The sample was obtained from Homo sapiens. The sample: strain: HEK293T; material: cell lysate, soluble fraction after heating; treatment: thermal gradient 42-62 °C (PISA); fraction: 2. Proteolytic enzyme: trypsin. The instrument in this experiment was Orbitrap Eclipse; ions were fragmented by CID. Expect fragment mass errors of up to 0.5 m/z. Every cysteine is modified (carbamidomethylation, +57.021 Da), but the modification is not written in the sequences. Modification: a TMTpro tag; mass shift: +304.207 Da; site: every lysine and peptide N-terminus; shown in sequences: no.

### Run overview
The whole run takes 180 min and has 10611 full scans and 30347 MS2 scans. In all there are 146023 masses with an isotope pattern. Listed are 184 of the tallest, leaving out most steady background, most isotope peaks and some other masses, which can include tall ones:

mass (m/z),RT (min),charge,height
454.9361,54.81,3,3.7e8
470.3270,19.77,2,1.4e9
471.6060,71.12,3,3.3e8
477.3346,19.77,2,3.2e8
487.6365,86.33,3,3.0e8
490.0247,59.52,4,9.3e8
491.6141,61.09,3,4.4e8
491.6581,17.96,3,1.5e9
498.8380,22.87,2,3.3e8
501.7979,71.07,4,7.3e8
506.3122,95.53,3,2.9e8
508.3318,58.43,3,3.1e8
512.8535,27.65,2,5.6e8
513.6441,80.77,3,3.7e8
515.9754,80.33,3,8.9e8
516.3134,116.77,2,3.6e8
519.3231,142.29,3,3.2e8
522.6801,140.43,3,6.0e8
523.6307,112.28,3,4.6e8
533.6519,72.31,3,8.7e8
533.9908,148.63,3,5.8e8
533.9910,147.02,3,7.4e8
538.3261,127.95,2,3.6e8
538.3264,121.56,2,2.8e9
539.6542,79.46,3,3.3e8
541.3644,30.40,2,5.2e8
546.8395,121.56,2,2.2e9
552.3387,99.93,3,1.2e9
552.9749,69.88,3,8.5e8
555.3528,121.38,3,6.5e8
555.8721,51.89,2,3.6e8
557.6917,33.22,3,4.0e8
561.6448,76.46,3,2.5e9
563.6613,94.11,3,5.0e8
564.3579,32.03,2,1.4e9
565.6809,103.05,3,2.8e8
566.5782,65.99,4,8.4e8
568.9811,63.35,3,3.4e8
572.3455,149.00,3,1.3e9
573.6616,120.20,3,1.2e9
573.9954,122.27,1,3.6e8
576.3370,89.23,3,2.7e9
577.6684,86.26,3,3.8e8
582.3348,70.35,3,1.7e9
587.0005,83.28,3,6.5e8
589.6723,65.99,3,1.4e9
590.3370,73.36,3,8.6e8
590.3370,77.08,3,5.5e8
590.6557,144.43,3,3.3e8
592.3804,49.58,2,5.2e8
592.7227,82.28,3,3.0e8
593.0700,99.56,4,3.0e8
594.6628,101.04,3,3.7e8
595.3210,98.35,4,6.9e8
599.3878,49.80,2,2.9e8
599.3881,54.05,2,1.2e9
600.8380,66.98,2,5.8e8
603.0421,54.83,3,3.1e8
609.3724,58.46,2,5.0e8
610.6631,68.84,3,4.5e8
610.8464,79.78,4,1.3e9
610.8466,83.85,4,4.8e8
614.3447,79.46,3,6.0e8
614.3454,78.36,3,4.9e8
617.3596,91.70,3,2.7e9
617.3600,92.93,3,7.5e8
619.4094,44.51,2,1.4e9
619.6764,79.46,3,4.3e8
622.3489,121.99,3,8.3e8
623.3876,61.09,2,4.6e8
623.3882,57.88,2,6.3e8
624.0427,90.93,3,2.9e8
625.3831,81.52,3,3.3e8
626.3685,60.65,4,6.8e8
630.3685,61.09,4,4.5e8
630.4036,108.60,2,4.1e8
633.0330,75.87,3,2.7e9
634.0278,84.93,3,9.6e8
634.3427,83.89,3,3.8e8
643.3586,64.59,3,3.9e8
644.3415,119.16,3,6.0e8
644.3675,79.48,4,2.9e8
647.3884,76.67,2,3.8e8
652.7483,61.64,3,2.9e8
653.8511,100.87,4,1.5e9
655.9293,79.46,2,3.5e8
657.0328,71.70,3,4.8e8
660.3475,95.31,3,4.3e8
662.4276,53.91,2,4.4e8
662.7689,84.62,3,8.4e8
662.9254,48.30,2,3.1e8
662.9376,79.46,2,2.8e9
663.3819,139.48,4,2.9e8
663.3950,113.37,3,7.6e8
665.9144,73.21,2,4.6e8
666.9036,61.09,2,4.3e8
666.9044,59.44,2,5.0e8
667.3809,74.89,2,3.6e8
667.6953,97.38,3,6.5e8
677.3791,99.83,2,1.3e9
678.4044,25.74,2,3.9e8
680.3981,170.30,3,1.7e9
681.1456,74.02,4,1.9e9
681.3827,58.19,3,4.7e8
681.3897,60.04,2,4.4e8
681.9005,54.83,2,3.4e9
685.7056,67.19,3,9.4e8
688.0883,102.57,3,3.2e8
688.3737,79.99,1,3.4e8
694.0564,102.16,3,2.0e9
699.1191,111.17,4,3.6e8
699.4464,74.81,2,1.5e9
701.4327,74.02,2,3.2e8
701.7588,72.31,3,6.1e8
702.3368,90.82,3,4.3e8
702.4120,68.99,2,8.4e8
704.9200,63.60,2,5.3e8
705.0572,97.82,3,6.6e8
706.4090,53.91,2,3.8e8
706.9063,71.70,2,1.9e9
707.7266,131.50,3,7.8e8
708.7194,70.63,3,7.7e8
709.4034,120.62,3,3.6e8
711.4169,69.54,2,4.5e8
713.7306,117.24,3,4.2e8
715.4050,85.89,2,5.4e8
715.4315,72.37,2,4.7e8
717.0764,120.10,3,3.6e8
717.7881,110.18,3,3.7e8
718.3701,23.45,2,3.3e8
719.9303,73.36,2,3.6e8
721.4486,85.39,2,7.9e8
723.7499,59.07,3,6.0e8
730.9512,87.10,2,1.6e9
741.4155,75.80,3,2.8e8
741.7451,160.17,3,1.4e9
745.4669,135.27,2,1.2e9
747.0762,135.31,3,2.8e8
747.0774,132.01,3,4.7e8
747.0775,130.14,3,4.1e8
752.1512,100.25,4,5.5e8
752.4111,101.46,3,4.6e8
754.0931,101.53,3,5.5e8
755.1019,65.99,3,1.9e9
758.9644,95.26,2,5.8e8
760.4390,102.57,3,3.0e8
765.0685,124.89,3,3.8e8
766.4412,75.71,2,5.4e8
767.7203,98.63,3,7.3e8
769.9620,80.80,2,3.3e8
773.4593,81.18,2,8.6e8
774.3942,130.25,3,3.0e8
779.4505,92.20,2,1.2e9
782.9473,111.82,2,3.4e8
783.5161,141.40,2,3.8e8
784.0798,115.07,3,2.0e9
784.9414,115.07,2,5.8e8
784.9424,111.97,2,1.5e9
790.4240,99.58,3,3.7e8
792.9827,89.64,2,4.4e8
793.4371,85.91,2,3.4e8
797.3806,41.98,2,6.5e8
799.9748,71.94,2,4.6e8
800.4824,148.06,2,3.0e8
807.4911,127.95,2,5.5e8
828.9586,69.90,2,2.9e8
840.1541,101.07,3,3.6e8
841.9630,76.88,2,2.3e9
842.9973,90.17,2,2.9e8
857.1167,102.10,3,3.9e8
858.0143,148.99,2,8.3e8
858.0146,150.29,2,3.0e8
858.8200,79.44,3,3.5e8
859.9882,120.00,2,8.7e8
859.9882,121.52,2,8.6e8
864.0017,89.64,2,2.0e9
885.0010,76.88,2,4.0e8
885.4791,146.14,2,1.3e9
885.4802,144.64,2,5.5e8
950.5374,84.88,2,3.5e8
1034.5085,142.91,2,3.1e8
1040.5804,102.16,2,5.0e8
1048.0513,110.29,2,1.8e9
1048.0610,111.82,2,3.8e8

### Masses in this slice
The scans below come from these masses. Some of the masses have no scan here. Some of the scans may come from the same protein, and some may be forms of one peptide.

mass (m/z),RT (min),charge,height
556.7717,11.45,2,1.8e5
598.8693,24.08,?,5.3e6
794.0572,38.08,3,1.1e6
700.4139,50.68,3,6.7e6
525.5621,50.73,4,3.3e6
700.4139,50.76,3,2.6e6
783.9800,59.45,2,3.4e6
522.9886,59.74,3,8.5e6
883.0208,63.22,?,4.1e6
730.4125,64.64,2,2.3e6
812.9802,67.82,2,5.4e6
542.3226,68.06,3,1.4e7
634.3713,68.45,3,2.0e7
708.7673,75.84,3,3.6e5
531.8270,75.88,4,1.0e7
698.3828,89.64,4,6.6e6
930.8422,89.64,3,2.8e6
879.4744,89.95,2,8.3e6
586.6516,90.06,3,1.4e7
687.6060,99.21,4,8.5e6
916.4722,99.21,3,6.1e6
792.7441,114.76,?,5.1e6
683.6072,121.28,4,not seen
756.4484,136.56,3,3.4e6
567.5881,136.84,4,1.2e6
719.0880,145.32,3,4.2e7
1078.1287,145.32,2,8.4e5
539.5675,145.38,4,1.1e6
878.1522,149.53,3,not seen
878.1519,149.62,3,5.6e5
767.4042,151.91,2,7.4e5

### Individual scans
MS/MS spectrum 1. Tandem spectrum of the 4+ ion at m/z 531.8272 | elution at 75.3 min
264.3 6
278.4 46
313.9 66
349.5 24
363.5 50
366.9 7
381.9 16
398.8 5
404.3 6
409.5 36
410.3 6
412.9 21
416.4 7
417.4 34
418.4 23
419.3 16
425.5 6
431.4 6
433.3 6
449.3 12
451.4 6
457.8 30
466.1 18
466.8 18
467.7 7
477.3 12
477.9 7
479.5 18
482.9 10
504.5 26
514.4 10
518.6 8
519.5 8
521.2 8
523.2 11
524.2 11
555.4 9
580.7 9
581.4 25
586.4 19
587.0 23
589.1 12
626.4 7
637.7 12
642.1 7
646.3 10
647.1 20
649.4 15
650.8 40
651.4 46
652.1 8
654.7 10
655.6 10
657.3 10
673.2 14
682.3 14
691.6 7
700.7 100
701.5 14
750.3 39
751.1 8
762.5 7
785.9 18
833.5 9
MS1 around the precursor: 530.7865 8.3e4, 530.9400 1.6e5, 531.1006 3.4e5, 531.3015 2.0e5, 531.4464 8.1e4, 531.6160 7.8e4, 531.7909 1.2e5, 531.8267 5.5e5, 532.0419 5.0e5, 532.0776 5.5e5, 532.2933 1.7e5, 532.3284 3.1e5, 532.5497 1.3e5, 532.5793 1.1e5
Ions assigned: 700.7 -> y9^2+, 313.9 -> b3^2+, 363.5 -> b4^2+, 278.4 -> b2^2+, 650.8 -> y8^2+, 750.3 -> y10^2+, 412.9 -> b5^2+, 586.4 -> y7^2+, 479.5 -> y5^2+, 785.9 -> y11^2+, 477.3 -> b6^2+, 555.4 -> b2, 642.1 -> y8-H2O^2+, 626.4 -> b3, 451.4 -> y1, 433.3 -> y1-H2O
Call: LHAVVETLVNHRK
Reliability: 0.99
Lower-ranked matches: n/a

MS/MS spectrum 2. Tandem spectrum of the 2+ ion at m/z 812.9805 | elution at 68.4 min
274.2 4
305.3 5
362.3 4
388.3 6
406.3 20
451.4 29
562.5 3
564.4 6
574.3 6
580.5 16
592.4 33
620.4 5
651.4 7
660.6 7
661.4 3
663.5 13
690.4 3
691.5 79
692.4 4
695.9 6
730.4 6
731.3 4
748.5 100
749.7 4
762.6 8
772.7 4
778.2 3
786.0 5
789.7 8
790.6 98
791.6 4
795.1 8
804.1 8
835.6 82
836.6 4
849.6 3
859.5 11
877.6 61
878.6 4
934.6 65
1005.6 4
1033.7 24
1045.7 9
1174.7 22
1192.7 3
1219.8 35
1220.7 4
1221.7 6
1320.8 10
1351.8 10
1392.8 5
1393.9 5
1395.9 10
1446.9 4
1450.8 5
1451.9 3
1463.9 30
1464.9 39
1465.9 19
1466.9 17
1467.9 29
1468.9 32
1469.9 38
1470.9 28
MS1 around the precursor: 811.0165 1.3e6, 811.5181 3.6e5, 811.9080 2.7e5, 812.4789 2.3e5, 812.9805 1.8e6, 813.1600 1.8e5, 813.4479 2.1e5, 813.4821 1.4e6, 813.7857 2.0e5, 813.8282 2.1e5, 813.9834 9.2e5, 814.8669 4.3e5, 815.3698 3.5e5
Ions assigned: 748.5 -> y4, 790.6 -> b4, 835.6 -> y5, 691.5 -> b3, 934.6 -> y6, 877.6 -> b5, 1219.8 -> y8, 592.4 -> b2, 451.4 -> y1, 1033.7 -> y7, 1174.7 -> b8, 406.3 -> b1, 580.5 -> y2, 663.5 -> a3, 859.5 -> b5-H2O, 1045.7 -> b7, 762.6 -> a4, 804.1 -> parent-H2O^2+, 651.4 -> y3, 574.3 -> b2-H2O, 564.4 -> a2, 692.4 -> b3 iso1, 791.6 -> b4 iso1, 1220.7 -> y8 iso1, 772.7 -> b4-H2O, 878.6 -> b5 iso1, 836.6 -> y5 iso1, 562.5 -> y2-H2O, 849.6 -> a5
Call: TWVVSPAEK
Reliability: 0.99
Lower-ranked matches: n/a

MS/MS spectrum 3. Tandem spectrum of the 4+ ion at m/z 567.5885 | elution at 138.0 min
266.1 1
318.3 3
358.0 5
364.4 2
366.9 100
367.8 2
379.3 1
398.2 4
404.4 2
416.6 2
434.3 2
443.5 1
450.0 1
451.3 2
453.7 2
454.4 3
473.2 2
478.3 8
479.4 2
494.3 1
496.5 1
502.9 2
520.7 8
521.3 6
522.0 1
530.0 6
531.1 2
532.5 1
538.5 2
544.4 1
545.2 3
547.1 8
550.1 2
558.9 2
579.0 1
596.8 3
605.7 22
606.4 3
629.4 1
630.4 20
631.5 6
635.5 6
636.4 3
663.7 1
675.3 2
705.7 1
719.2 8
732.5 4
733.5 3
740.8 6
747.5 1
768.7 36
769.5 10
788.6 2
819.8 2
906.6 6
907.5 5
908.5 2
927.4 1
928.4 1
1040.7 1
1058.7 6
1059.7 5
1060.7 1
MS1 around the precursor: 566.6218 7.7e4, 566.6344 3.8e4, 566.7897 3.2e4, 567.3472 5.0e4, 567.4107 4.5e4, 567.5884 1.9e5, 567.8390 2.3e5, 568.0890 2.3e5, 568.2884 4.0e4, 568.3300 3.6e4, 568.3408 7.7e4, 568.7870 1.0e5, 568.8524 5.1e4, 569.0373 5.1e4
Ions assigned: 366.9 -> y4^2+, 768.7 -> b12^2+, 605.7 -> y9^2+, 630.4 -> b3, 719.2 -> b11^2+, 631.5 -> b3 iso1, 1058.7 -> b7, 635.5 -> y3, 1059.7 -> b7 iso1, 732.5 -> y4, 318.3 -> y3^2+, 636.4 -> y3 iso1, 451.3 -> y1
Call: EPVPMSLPPALVPPSK
Reliability: 0.99
Lower-ranked matches: n/a

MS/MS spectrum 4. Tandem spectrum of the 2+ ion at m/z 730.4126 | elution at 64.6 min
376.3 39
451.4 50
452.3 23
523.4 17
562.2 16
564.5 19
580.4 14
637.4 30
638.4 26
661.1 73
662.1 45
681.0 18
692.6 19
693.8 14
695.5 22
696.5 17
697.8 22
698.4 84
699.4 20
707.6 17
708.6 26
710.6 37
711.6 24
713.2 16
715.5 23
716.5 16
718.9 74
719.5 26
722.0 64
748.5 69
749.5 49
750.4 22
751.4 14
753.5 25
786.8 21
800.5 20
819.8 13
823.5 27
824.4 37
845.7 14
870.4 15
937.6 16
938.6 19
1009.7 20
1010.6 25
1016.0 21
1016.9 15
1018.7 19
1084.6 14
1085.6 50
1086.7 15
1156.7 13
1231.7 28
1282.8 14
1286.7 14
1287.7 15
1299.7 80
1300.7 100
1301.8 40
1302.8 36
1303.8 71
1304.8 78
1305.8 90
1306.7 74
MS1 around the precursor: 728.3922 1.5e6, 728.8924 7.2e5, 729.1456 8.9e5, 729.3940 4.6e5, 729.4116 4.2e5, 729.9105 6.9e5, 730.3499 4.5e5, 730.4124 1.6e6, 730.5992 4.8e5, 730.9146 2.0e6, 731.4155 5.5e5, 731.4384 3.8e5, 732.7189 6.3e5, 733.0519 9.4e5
Ions assigned: 451.4 -> y1, 376.3 -> b1, 637.4 -> y2, 823.5 -> b5, 1009.7 -> b6, 523.4 -> b2, 937.6 -> y5, 562.2 -> b3-H2O, 580.4 -> b3, 1084.6 -> y6
Call: AFGNEWK
Reliability: 0.40
Lower-ranked matches: none of these, 0.60

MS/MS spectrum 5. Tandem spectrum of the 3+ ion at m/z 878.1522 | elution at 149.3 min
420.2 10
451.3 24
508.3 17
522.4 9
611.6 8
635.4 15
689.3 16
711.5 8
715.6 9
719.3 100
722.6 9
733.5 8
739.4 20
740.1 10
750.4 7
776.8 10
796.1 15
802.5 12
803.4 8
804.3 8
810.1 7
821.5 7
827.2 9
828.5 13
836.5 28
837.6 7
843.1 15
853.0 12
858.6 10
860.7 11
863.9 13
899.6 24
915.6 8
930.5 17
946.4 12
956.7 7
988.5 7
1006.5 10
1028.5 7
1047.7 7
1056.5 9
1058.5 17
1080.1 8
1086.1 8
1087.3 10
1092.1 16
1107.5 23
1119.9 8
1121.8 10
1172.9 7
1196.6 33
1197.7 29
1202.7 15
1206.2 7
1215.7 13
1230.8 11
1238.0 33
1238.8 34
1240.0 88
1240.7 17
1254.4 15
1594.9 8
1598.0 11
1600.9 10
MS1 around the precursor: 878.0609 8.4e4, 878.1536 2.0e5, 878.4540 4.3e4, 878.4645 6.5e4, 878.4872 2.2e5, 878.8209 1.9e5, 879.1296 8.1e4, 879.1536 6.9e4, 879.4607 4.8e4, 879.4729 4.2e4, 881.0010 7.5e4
Ions assigned: 719.3 -> y10^2+, 1196.6 -> b9, 1197.7 -> b9 iso1, 836.5 -> b5, 451.3 -> y1, 1107.5 -> y18^2+, 635.4 -> y3, 843.1 -> b13^2+, 796.1 -> y12-H2O^2+, 420.2 -> b1, 1006.5 -> b7-H2O, 776.8 -> y11^2+, 722.6 -> y4, 1056.5 -> b17^2+, 522.4 -> y2, 837.6 -> b5 iso1, 956.7 -> y15^2+, 750.4 -> b11^2+
Call: DITSDTSGDFRNALLSLAK
Reliability: 0.99
Lower-ranked matches: n/a

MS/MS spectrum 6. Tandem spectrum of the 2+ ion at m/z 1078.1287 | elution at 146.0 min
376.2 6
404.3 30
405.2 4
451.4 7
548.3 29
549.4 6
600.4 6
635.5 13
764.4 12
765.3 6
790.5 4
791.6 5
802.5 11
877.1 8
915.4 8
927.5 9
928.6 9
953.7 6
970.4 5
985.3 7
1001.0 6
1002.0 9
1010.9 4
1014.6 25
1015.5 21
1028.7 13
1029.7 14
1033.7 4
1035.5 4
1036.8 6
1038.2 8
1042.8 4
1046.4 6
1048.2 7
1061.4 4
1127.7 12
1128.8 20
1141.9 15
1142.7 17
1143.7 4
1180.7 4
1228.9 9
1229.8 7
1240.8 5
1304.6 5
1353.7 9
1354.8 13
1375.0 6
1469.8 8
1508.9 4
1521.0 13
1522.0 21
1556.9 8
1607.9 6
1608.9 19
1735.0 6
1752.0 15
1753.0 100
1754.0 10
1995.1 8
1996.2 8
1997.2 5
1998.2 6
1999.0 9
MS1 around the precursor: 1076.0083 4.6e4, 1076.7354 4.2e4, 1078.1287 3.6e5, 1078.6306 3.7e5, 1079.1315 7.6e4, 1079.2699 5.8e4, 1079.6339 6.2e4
Ions assigned: 404.3 -> b1, 548.3 -> y2, 1014.6 -> y6, 1015.5 -> y6 iso1, 1752.0 -> y13, 1141.9 -> b8, 1028.7 -> b7, 1521.0 -> b11, 635.5 -> y3, 1127.7 -> y7, 764.4 -> y4, 802.5 -> b5, 1228.9 -> b9, 1353.7 -> y9, 927.5 -> y5, 915.4 -> b6, 1229.8 -> b9 iso1, 451.4 -> y1, 600.4 -> b3, 765.3 -> y4 iso1, 376.2 -> a1, 1607.9 -> b12, 549.4 -> y2 iso1, 1735.0 -> y13-NH3, 1240.8 -> y8, 405.2 -> b1 iso1
Call: VPVSDLLLSYESPK
Reliability: 0.99
Lower-ranked matches: n/a

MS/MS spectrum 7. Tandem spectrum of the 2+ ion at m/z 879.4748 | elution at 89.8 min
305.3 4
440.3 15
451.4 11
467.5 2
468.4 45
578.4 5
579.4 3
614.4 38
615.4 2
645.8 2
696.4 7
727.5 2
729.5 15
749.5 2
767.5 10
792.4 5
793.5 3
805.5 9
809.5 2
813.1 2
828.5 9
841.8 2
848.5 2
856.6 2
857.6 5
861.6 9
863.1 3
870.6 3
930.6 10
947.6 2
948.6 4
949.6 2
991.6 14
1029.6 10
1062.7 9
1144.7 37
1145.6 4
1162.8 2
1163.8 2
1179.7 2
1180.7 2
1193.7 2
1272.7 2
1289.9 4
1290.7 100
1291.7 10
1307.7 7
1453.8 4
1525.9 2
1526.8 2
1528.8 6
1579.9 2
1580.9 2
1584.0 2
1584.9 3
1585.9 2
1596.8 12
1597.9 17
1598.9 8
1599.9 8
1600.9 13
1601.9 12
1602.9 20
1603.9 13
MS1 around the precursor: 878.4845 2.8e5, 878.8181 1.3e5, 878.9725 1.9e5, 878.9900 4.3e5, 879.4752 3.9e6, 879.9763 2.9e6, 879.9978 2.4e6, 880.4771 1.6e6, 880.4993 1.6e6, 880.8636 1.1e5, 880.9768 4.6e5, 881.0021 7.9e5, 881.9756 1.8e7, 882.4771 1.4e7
Ions assigned: 1290.7 -> y8, 468.4 -> b1, 614.4 -> y2, 1144.7 -> b7, 729.5 -> y3, 440.3 -> a1, 991.6 -> y5, 451.4 -> y1, 1029.6 -> b6, 767.5 -> b4, 1291.7 -> y8 iso1, 930.6 -> b5, 828.5 -> y4, 1062.7 -> y6, 1307.7 -> b8, 696.4 -> b3, 1145.6 -> b7 iso1, 870.6 -> parent-H2O^2+, 645.8 -> y8^2+, 749.5 -> b4-H2O, 615.4 -> y2 iso1, 1272.7 -> y8-H2O, 1193.7 -> y7
Call: YPMAYVDYK
Reliability: 0.99
Lower-ranked matches: n/a

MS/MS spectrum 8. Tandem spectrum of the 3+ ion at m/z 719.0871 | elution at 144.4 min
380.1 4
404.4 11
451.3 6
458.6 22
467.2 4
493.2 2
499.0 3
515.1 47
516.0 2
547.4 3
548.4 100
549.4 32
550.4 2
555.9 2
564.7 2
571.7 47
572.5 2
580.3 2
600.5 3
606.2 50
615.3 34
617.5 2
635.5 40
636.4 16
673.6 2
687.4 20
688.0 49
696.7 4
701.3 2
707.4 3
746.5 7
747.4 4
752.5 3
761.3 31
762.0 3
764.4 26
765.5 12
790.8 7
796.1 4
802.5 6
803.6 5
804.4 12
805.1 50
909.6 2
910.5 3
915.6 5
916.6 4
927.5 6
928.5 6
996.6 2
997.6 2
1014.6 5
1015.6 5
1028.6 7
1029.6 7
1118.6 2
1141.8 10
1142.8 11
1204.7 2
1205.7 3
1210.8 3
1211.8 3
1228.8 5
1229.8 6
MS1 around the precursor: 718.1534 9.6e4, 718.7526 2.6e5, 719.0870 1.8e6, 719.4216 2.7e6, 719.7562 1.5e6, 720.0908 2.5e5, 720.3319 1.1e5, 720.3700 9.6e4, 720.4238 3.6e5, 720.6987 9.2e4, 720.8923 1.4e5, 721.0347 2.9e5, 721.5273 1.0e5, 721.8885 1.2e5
Same neutral mass as scan 6, at another charge, but 2 min earlier. Recurring here: scan 6's b8, b9, y1, y2, y3, y4, y5 and y6.
Ions assigned: 548.4 -> y2, 606.2 -> b9-H2O^2+, 515.1 -> b7^2+, 571.7 -> b8^2+, 635.5 -> y3, 615.3 -> b9^2+, 549.4 -> y2 iso1, 761.3 -> b11^2+, 764.4 -> y4, 458.6 -> b6^2+, 687.4 -> b4 or b10-H2O^2+, 636.4 -> y3 iso1, 804.4 -> b12^2+, 765.5 -> y4 iso1, 404.4 -> b1, 1141.8 -> b8, 746.5 -> y4-H2O, 1028.6 -> b7, 802.5 -> b5, 451.3 -> y1, 927.5 -> y5, 1014.6 -> y6, 915.6 -> b6, 1228.8 -> b9, 600.5 -> b3, 910.5 -> y5-NH3, 1210.8 -> b9-H2O, 909.6 -> y5-H2O, 996.6 -> y6-H2O, 997.6 -> y6-H2O iso1
Call: VPVSDLLLSYESPK
Reliability: 0.99
Lower-ranked matches: n/a

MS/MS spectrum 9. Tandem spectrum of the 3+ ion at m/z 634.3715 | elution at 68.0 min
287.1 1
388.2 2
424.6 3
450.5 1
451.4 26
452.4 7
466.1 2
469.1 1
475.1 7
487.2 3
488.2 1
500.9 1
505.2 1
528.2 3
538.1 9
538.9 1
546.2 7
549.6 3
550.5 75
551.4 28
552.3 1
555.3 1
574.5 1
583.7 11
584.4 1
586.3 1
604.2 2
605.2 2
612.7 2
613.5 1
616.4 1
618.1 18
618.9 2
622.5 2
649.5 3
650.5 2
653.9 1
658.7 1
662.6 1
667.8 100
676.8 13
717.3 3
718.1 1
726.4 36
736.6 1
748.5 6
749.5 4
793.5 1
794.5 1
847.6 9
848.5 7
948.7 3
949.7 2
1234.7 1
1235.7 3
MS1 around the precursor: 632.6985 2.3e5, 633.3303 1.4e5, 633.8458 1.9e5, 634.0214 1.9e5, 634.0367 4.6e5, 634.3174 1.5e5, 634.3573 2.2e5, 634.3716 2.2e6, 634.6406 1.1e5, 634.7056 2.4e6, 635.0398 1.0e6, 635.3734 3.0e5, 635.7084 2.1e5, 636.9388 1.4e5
Ions assigned: 667.8 -> b11-H2O^2+, 550.5 -> y2, 726.4 -> b12^2+, 551.4 -> y2 iso1, 451.4 -> y1, 618.1 -> y9-H2O^2+ or b10-H2O^2+, 676.8 -> b11^2+, 583.7 -> b9^2+, 847.6 -> b6, 452.4 -> y1 iso1, 475.1 -> b7^2+, 748.5 -> b5, 749.5 -> b5 iso1, 424.6 -> b6^2+, 948.7 -> b7, 528.2 -> y7^2+, 466.1 -> b7-H2O^2+
Call: SSLGVVTCGSVVK
Reliability: 0.99
Lower-ranked matches: n/a

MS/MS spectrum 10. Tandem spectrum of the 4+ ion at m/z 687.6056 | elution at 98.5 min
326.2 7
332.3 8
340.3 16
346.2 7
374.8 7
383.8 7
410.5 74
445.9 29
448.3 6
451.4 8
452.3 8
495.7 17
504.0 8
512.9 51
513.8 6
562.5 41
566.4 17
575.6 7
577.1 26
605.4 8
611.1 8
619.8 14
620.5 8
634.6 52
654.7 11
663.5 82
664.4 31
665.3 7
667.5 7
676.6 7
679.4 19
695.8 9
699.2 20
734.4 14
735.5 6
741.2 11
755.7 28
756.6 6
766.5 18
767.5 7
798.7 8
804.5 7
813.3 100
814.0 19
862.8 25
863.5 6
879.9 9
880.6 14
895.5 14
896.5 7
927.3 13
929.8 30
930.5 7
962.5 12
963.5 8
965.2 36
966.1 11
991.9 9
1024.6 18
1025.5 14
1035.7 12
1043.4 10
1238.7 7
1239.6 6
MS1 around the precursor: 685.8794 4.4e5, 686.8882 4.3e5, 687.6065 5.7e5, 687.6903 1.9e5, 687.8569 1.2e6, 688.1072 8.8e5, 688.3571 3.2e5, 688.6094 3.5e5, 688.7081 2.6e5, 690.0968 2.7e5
Ions assigned: 813.3 -> y11^2+, 663.5 -> y3, 410.5 -> y4^2+, 634.6 -> y8^2+, 512.9 -> b6^2+, 562.5 -> b7^2+, 965.2 -> b14^2+, 664.4 -> y3 iso1, 929.8 -> b13^2+, 445.9 -> y5^2+, 755.7 -> y10^2+, 577.1 -> y7^2+, 862.8 -> y12^2+, 699.2 -> y9^2+, 679.4 -> b3, 766.5 -> b4, 1024.6 -> b6, 566.4 -> y2 or b2, 895.5 -> b5, 1025.5 -> b6 iso1, 927.3 -> y13^2+, 741.2 -> b10^2+, 1043.4 -> b15^2+, 991.9 -> y14^2+, 879.9 -> b12^2+, 798.7 -> b11^2+, 332.3 -> y3^2+, 451.4 -> y1, 452.3 -> b1, 383.8 -> b4^2+, 676.6 -> b9^2+, 767.5 -> b4 iso1, 896.5 -> b5 iso1, 1238.7 -> b8, 667.5 -> b9-H2O^2+, 1239.6 -> b8 iso1
Call: M(+15.99)NLSEEVDLEDYVARPDK
Reliability: 0.99
Lower-ranked matches: n/a

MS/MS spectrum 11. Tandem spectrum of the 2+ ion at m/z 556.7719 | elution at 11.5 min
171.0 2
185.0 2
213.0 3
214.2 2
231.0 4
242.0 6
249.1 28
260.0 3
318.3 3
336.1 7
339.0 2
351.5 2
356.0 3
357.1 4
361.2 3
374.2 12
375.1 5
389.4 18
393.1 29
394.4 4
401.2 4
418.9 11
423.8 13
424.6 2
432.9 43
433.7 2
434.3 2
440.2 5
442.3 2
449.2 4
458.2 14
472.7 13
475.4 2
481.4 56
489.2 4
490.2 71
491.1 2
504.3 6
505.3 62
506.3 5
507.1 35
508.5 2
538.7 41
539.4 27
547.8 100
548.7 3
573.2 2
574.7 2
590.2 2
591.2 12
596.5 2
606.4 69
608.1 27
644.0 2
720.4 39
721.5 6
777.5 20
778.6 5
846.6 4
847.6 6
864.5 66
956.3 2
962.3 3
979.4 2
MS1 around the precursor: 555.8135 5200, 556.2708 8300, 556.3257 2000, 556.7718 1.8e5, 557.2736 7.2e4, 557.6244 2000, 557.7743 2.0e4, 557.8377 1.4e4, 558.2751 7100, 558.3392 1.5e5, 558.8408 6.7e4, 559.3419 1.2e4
Ions assigned: no assignments
Call: unassigned

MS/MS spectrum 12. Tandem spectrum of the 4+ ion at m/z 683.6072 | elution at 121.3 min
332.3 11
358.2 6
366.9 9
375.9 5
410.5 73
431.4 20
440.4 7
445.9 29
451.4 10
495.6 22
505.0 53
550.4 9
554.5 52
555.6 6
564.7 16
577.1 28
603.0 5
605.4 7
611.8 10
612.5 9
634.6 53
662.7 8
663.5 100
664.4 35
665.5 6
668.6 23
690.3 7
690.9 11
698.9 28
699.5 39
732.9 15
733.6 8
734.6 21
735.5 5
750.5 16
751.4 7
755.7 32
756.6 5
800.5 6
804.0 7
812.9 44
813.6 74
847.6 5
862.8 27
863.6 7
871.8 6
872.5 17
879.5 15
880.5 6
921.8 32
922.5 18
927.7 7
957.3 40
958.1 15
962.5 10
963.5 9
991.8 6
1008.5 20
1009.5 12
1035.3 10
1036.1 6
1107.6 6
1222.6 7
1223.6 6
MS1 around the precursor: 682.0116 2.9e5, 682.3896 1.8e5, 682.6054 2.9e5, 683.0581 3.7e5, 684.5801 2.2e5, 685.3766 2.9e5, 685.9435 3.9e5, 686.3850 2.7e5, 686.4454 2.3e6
Compared with scan 10, the neutral mass is about 15.99 Da lighter. The peaks in common include that scan's y4^2+, y5^2+, y7^2+, y8^2+, y9^2+, y10^2+, y11^2+ and y14^2+. Shifted by that mass, divided by the ion's charge: scan 10's b4 to 750.5, b5 to 879.5, b6 to 1008.5, b6^2+ to 505.0, b7^2+ to 554.5.
Ions assigned: 663.5 -> y3, 410.5 -> y4^2+, 634.6 -> y8^2+, 505.0 -> b6^2+, 554.5 -> b7^2+, 812.9 -> y11^2+, 957.3 -> b14^2+, 664.4 -> y3 iso1, 755.7 -> y10^2+, 921.8 -> b13^2+, 445.9 -> y5^2+, 577.1 -> y7^2+, 698.9 -> y9^2+, 862.8 -> y12^2+ or b12-H2O^2+, 668.6 -> b9^2+, 495.6 -> y6^2+, 1008.5 -> b6, 750.5 -> b4, 732.9 -> b10^2+, 879.5 -> b5, 1009.5 -> b6 iso1, 332.3 -> y3^2+ or b3^2+, 1035.3 -> y15^2+ or b15^2+, 451.4 -> y1, 550.4 -> b2, 804.0 -> y11-H2O^2+, 751.4 -> b4 iso1, 1222.6 -> b8, 880.5 -> b5 iso1, 1223.6 -> b8 iso1, 991.8 -> y14^2+, 1107.6 -> b7
Call: MNLSEEVDLEDYVARPDK
Reliability: 0.99
Lower-ranked matches: n/a

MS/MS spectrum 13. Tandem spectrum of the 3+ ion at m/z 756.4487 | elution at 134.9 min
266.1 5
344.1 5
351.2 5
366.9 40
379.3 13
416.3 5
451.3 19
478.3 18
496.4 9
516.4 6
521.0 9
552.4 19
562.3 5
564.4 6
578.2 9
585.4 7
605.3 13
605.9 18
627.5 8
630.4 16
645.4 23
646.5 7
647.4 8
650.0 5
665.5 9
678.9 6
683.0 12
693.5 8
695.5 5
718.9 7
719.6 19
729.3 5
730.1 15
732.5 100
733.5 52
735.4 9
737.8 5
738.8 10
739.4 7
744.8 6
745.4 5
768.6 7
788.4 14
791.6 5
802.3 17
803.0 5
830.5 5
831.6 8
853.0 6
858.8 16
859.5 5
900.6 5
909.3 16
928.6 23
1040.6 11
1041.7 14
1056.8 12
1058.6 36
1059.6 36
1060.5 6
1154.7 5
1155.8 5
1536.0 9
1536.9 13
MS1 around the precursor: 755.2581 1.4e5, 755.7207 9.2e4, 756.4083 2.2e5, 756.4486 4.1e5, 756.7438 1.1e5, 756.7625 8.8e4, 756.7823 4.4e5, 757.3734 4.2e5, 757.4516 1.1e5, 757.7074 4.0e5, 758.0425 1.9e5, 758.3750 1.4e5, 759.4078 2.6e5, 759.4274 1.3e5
The same neutral mass as scan 3, in a different charge state, but 3 min earlier. Recurring here: that scan's b3, b7, b11^2+, b12^2+, y1, y4, y4^2+ and y9^2+.
Ions assigned: 732.5 -> y4, 733.5 -> y4 iso1, 366.9 -> y4^2+, 1058.6 -> b7, 451.3 -> y1, 909.3 -> b15^2+ or y15-NH3^2+, 630.4 -> b3, 605.3 -> y9^2+, 1040.6 -> b7-H2O, 578.2 -> b8^2+, 1536.0 -> b12, 831.6 -> y5, 718.9 -> b11^2+, 768.6 -> b12^2+, 416.3 -> y5^2+, 830.5 -> a5
Call: EPVPMSLPPALVPPSK
Reliability: 0.90
Lower-ranked matches: n/a

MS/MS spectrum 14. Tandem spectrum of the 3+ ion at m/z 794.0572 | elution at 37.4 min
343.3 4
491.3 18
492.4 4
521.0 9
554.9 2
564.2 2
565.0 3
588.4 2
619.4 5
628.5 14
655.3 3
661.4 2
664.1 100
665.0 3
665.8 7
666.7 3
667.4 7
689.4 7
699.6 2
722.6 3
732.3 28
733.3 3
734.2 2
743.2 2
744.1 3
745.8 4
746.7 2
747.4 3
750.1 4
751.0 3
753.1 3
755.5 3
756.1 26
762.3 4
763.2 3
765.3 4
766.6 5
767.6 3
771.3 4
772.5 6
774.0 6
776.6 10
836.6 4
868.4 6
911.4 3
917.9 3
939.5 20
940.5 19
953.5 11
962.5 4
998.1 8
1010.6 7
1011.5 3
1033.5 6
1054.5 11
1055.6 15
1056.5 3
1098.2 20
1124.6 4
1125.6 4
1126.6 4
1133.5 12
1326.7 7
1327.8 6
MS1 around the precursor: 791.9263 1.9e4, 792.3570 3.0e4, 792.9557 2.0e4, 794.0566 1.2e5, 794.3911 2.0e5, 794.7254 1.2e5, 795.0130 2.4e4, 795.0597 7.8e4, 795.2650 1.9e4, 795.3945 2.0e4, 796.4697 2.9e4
Ions assigned: 664.1 -> b10^2+, 939.5 -> y10-H2O, 491.3 -> b2, 628.5 -> b9^2+, 1133.5 -> b20^2+, 1054.5 -> y11, 776.6 -> b12^2+, 521.0 -> b7^2+, 1326.7 -> b10, 667.4 -> b4-H2O, 1327.8 -> b10 iso1, 1125.6 -> y12, 492.4 -> b2 iso1, 911.4 -> b6, 588.4 -> b3
Call: ADPPPEESQAPQAQTAAAEAP
Reliability: 0.90
Lower-ranked matches: n/a

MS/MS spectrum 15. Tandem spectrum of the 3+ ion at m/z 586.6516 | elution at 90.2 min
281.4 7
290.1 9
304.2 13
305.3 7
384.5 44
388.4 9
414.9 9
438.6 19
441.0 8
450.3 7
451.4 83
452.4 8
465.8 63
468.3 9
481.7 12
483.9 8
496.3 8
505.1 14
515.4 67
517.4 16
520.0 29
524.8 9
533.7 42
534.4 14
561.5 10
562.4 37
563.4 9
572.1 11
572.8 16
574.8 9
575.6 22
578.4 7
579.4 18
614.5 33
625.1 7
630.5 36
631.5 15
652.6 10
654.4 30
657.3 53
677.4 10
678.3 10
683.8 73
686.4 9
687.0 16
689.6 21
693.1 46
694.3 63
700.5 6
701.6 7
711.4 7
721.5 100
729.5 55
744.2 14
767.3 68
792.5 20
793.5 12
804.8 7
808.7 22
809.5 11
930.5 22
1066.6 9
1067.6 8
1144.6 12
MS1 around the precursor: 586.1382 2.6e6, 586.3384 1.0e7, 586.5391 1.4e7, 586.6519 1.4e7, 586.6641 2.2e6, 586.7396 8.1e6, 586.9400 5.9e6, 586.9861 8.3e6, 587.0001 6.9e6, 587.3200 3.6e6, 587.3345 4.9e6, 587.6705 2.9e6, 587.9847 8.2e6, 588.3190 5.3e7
The same neutral mass as scan 7, at another charge and at about the same time. The peaks in common include that scan's b1, b4, b5, b7, y1, y2 and y3.
Ions assigned: 451.4 -> y1, 767.3 -> b4, 515.4 -> b6^2+, 465.8 -> b5^2+, 729.5 -> y3, 384.5 -> b4^2+, 614.5 -> y2, 654.4 -> b8^2+, 930.5 -> b5, 572.8 -> b7^2+, 1144.6 -> b7, 414.9 -> y4^2+, 468.3 -> b1, 496.3 -> y5^2+, 452.4 -> y1 iso1, 711.4 -> y3-H2O
Call: YPMAYVDYK
Reliability: 0.99
Lower-ranked matches: n/a

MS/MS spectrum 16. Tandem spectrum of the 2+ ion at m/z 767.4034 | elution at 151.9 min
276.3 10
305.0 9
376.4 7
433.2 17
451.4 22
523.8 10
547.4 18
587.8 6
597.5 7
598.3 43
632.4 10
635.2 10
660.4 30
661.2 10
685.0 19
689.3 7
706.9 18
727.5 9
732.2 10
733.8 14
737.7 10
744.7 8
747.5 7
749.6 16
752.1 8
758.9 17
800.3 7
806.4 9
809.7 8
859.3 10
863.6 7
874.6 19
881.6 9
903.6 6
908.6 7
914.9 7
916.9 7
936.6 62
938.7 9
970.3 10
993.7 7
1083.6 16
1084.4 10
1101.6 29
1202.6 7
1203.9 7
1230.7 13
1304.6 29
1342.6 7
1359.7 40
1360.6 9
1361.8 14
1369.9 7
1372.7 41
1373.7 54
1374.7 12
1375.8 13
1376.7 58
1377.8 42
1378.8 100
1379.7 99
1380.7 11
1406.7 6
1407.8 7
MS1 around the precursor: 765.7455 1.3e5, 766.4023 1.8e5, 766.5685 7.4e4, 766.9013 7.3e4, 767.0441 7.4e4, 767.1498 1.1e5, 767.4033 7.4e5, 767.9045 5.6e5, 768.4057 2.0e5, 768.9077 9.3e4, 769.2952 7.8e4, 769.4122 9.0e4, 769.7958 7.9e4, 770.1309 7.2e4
Ions assigned: 936.6 -> b5, 598.3 -> y4, 1359.7 -> b8, 660.4 -> b3, 1101.6 -> y8, 451.4 -> y3, 874.6 -> y6, 547.4 -> b2, 433.2 -> b1 or y3-H2O, 1083.6 -> b6, 1230.7 -> b7, 661.2 -> b3 iso1, 1084.4 -> b6 iso1, 632.4 -> a3, 727.5 -> y5, 1360.6 -> b8 iso1, 908.6 -> a5, 1342.6 -> b8-NH3, 1202.6 -> a7
Call: QNIFEFFER
Reliability: 0.99
Lower-ranked matches: n/a

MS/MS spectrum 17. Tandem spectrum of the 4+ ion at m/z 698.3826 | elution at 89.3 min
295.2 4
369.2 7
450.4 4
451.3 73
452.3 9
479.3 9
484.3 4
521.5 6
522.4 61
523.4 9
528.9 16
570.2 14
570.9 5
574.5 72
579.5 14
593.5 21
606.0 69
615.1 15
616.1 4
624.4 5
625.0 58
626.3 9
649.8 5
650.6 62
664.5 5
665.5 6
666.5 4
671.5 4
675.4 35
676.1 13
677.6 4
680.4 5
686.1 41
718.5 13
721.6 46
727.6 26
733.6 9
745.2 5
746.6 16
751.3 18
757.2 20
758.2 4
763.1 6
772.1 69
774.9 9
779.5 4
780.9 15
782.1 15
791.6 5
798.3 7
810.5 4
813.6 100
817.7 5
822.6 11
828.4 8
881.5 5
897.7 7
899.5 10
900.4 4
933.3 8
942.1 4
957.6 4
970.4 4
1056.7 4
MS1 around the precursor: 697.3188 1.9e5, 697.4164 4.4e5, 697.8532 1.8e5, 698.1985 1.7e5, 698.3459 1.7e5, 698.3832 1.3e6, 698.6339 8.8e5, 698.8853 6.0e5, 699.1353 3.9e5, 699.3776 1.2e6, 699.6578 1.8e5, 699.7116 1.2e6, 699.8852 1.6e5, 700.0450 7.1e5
Ions assigned: 813.6 -> b15-H2O^2+, 451.3 -> y1, 574.5 -> y9^2+, 772.1 -> b14^2+, 650.6 -> b11^2+, 522.4 -> y2, 625.0 -> y10^2+, 721.6 -> b13^2+, 686.1 -> b12^2+, 675.4 -> y11^2+, 593.5 -> y3, 528.9 -> b8^2+, 746.6 -> y13^2+, 615.1 -> b10^2+, 579.5 -> b9^2+, 718.5 -> b4, 822.6 -> b15^2+, 523.4 -> y2 iso1, 479.3 -> b7^2+, 452.3 -> y1 iso1, 817.7 -> y15^2+, 664.5 -> y4, 1056.7 -> b8, 957.6 -> b7, 779.5 -> y5, 942.1 -> b18^2+
Call: QADVPAAVTAAAATTPAAEDAAAK
Reliability: 0.99
Lower-ranked matches: n/a

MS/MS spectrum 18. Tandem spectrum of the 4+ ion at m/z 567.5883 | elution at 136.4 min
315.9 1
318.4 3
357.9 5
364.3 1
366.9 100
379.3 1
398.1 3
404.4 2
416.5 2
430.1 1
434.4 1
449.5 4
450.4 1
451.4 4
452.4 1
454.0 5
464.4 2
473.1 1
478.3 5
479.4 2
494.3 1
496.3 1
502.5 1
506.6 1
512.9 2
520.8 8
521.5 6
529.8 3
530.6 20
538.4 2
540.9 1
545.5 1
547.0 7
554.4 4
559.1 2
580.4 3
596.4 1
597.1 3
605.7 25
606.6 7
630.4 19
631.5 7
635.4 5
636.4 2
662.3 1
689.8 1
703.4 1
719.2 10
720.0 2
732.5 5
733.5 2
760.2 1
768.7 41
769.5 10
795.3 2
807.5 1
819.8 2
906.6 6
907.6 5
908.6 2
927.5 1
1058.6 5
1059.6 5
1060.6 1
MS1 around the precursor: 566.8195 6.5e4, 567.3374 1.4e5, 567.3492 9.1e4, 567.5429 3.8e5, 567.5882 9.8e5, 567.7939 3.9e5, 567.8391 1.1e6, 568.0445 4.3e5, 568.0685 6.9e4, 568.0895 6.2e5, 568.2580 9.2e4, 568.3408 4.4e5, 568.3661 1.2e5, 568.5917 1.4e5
Same neutral mass as scan 13, in a different charge state, but 2 min later. The peaks in common include that scan's b3, b7, b11^2+, b12^2+, y1, y4, y4^2+ and y9^2+.
Ions assigned: 366.9 -> y4^2+, 768.7 -> b12^2+, 605.7 -> y9^2+, 630.4 -> b3, 719.2 -> b11^2+, 520.8 -> b7-H2O^2+, 631.5 -> b3 iso1, 1058.6 -> b7, 732.5 -> y4, 635.4 -> y3, 1059.6 -> b7 iso1, 451.4 -> y1, 318.4 -> y3^2+, 733.5 -> y4 iso1, 538.4 -> y2, 636.4 -> y3 iso1, 452.4 -> y1 iso1
Call: EPVPMSLPPALVPPSK
Reliability: 0.99
Lower-ranked matches: n/a

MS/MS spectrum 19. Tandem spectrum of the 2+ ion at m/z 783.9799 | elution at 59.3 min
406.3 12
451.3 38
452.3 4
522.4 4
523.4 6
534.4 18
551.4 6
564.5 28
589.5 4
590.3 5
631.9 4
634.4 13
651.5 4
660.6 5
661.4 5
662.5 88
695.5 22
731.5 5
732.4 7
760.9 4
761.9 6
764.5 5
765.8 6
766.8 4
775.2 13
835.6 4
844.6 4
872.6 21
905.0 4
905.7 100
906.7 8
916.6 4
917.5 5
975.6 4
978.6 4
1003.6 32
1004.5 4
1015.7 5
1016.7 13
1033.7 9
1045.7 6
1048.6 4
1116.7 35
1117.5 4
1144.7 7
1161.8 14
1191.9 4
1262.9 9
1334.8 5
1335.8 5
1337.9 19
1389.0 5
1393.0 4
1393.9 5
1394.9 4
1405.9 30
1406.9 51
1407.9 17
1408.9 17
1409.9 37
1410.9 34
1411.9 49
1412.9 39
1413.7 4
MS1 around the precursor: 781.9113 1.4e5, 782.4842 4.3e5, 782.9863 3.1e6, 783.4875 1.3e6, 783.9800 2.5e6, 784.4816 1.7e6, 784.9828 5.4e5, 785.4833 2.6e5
Ions assigned: 905.7 -> y5, 662.5 -> b3, 451.3 -> y1, 1116.7 -> b7, 1003.6 -> b6, 564.5 -> y2, 695.5 -> y3, 872.6 -> b5, 534.4 -> b2, 1161.8 -> y7, 1016.7 -> y6-NH3, 634.4 -> a3, 775.2 -> parent-H2O^2+, 406.3 -> b1, 1033.7 -> y6, 906.7 -> y5 iso1, 1144.7 -> y7-NH3, 1015.7 -> y6-H2O, 731.5 -> a4, 452.3 -> y1 iso1, 1117.5 -> b7 iso1, 844.6 -> a5, 975.6 -> a6, 1004.5 -> b6 iso1
Call: TQQPLMLK
Reliability: 0.99
Lower-ranked matches: n/a

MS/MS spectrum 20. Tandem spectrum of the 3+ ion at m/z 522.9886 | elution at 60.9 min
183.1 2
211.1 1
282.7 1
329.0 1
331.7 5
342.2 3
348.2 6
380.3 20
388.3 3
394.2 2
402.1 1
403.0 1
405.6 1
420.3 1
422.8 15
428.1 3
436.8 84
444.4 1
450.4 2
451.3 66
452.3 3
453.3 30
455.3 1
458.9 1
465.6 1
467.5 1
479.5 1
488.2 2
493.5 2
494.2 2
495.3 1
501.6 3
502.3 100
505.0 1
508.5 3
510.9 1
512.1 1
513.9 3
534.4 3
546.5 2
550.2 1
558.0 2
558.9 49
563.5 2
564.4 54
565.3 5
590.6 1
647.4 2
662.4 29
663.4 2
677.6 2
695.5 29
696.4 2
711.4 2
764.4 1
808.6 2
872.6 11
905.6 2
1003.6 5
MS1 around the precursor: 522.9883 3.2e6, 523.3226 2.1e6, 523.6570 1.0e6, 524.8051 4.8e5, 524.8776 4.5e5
Same neutral mass as scan 19, at another charge, but 2 min later. Recurring here: scan 19's b2, b3, b5, b6, y1, y2, y3 and y5.
Ions assigned: 502.3 -> b6^2+, 436.8 -> b5^2+, 451.3 -> y1, 564.4 -> y2, 558.9 -> b7^2+, 453.3 -> y5^2+, 662.4 -> b3, 695.5 -> y3, 380.3 -> b4^2+, 872.6 -> b5, 348.2 -> y3^2+, 565.3 -> y2 iso1, 331.7 -> b3^2+, 1003.6 -> b6, 452.3 -> y1 iso1, 508.5 -> y6-H2O^2+, 534.4 -> b2, 905.6 -> y5, 663.4 -> b3 iso1, 696.4 -> y3 iso1, 808.6 -> y4
Call: TQQPLMLK
Reliability: 0.99
Lower-ranked matches: n/a

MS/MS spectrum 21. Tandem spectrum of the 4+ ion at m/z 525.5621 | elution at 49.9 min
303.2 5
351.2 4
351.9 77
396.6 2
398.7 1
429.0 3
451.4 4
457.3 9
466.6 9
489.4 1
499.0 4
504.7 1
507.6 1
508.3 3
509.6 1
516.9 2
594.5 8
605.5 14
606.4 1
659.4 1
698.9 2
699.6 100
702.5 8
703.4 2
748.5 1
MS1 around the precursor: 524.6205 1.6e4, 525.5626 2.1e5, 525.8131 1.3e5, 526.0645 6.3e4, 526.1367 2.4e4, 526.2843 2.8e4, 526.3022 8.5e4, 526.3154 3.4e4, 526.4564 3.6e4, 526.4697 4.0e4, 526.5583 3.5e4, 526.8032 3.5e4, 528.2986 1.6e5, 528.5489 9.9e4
Ions assigned: 699.6 -> b10^2+, 351.9 -> y4^2+, 605.5 -> y3, 594.5 -> b8^2+, 702.5 -> y4, 303.2 -> y3^2+, 451.4 -> y1, 508.3 -> y2, 703.4 -> y4 iso1, 606.4 -> y3 iso1
Call: IGTPTRPCPLPPGK
Reliability: 0.90
Lower-ranked matches: n/a

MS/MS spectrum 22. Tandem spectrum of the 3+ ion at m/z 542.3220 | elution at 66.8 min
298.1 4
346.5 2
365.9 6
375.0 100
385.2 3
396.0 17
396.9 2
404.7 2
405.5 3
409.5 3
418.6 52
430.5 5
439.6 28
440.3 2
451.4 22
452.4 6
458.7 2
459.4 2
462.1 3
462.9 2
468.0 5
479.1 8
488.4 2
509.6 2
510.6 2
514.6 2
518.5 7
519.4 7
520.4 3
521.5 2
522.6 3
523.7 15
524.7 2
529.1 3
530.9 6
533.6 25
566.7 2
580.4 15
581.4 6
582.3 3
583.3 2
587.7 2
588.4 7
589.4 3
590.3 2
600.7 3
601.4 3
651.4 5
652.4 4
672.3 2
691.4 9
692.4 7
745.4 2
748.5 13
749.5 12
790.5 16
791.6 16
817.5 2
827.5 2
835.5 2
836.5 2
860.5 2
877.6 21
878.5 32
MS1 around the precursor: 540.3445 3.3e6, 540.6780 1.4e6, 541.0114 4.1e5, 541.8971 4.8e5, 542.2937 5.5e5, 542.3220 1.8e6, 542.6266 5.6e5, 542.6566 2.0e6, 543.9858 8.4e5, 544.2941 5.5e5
The same neutral mass as scan 2, in a different charge state, but 2 min earlier. Recurring here: that scan's b3, b4, b5, y1, y2, y3, y4 and y5.
Ions assigned: 375.0 -> y4^2+, 418.6 -> y5^2+, 439.6 -> b5^2+, 451.4 -> y1, 877.6 -> b5, 396.0 -> b4^2+, 790.5 -> b4, 523.7 -> b7^2+, 580.4 -> y2, 748.5 -> y4, 691.4 -> b3, 581.4 -> y2 iso1, 452.4 -> y1 iso1, 468.0 -> y6^2+, 651.4 -> y3, 835.5 -> y5
Call: TWVVSPAEK
Reliability: 0.99
Lower-ranked matches: n/a

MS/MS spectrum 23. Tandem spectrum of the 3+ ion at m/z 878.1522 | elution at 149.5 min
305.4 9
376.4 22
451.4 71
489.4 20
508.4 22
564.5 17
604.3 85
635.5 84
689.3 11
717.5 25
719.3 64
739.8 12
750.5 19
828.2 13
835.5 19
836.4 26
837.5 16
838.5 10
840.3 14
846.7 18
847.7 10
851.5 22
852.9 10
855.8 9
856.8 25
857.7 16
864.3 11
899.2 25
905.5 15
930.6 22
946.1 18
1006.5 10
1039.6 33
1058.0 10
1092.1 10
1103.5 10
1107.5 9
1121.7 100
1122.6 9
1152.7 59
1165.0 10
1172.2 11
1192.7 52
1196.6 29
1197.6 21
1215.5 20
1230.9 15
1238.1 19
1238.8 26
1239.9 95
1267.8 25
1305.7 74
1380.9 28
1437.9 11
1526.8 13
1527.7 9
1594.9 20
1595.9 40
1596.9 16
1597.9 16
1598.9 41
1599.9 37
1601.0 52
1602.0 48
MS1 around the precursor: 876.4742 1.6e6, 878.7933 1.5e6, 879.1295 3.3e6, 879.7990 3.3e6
Same precursor as scan 5 and at about the same time. Recurring here: scan 5's b5, b9, b11^2+, y1, y3, y10^2+ and y18^2+.
Ions assigned: 635.5 -> y3, 451.4 -> y1, 719.3 -> y10^2+, 1196.6 -> b9, 836.4 -> b5, 899.2 -> y14^2+, 930.6 -> y6-H2O, 1197.6 -> b9 iso1, 835.5 -> y5, 750.5 -> b11^2+, 837.5 -> b5 iso1, 1006.5 -> b7-H2O, 1107.5 -> y18^2+
Call: DITSDTSGDFRNALLSLAK
Reliability: 0.90
Lower-ranked matches: n/a

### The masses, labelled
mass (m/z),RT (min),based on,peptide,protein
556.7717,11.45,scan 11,unlabelled,-
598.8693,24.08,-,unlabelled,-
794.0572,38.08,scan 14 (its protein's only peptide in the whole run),ADPPPEESQAPQAQTAAAEAP,WIZ (rests on one peptide)
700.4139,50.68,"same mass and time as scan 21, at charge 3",IGTPTRPCPLPPGK,EPS15
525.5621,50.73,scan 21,IGTPTRPCPLPPGK,EPS15
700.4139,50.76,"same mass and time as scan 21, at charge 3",IGTPTRPCPLPPGK,EPS15
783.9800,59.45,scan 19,TQQPLMLK,TBCE
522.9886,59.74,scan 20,TQQPLMLK,TBCE
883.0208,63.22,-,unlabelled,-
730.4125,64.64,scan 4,AFGNEWK (only a guess),"TBCE, if the peptide is right"
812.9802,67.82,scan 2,TWVVSPAEK,EPS15
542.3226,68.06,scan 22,TWVVSPAEK,EPS15
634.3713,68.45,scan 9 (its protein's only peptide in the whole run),SSLGVVTCGSVVK,SDF2 (rests on one peptide)
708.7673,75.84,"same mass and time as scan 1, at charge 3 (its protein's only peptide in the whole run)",LHAVVETLVNHRK,SNX1 (rests on one peptide)
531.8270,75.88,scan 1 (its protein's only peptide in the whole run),LHAVVETLVNHRK,SNX1 (rests on one peptide)
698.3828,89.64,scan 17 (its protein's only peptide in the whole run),QADVPAAVTAAAATTPAAEDAAAK,GAP43 (rests on one peptide)
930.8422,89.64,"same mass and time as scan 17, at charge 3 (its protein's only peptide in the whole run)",QADVPAAVTAAAATTPAAEDAAAK,GAP43 (rests on one peptide)
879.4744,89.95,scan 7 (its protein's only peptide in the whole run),YPMAYVDYK,TOMM34 (rests on one peptide)
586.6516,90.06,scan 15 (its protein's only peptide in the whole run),YPMAYVDYK,TOMM34 (rests on one peptide)
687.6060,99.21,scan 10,M(+15.99)NLSEEVDLEDYVARPDK,PSMC4
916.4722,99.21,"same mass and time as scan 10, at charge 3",M(+15.99)NLSEEVDLEDYVARPDK,PSMC4
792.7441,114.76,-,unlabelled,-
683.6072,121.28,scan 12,MNLSEEVDLEDYVARPDK,PSMC4
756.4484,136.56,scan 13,EPVPMSLPPALVPPSK,EPS15
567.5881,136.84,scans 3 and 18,EPVPMSLPPALVPPSK,EPS15
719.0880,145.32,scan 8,VPVSDLLLSYESPK,TBCE
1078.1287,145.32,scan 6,VPVSDLLLSYESPK,TBCE
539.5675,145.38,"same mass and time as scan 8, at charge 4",VPVSDLLLSYESPK,TBCE
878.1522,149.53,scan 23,DITSDTSGDFRNALLSLAK,ANXA1
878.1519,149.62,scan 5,DITSDTSGDFRNALLSLAK,ANXA1
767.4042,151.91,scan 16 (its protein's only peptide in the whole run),QNIFEFFER,CEBPZ (rests on one peptide)

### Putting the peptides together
- Scans 2, 3, 13, 18, 21 and 22: 3 peptides of Epidermal growth factor receptor substrate 15 (EPS15, P42566). These scans cover residues 199-214, 217-225 and 775-788 of its 896 residues.
- Scans 6, 8, 19 and 20: 2 peptides of Tubulin-specific chaperone E (TBCE, Q15813). These scans cover residues 435-442 and 484-497 of its 527 residues. Scan 4 may belong here too.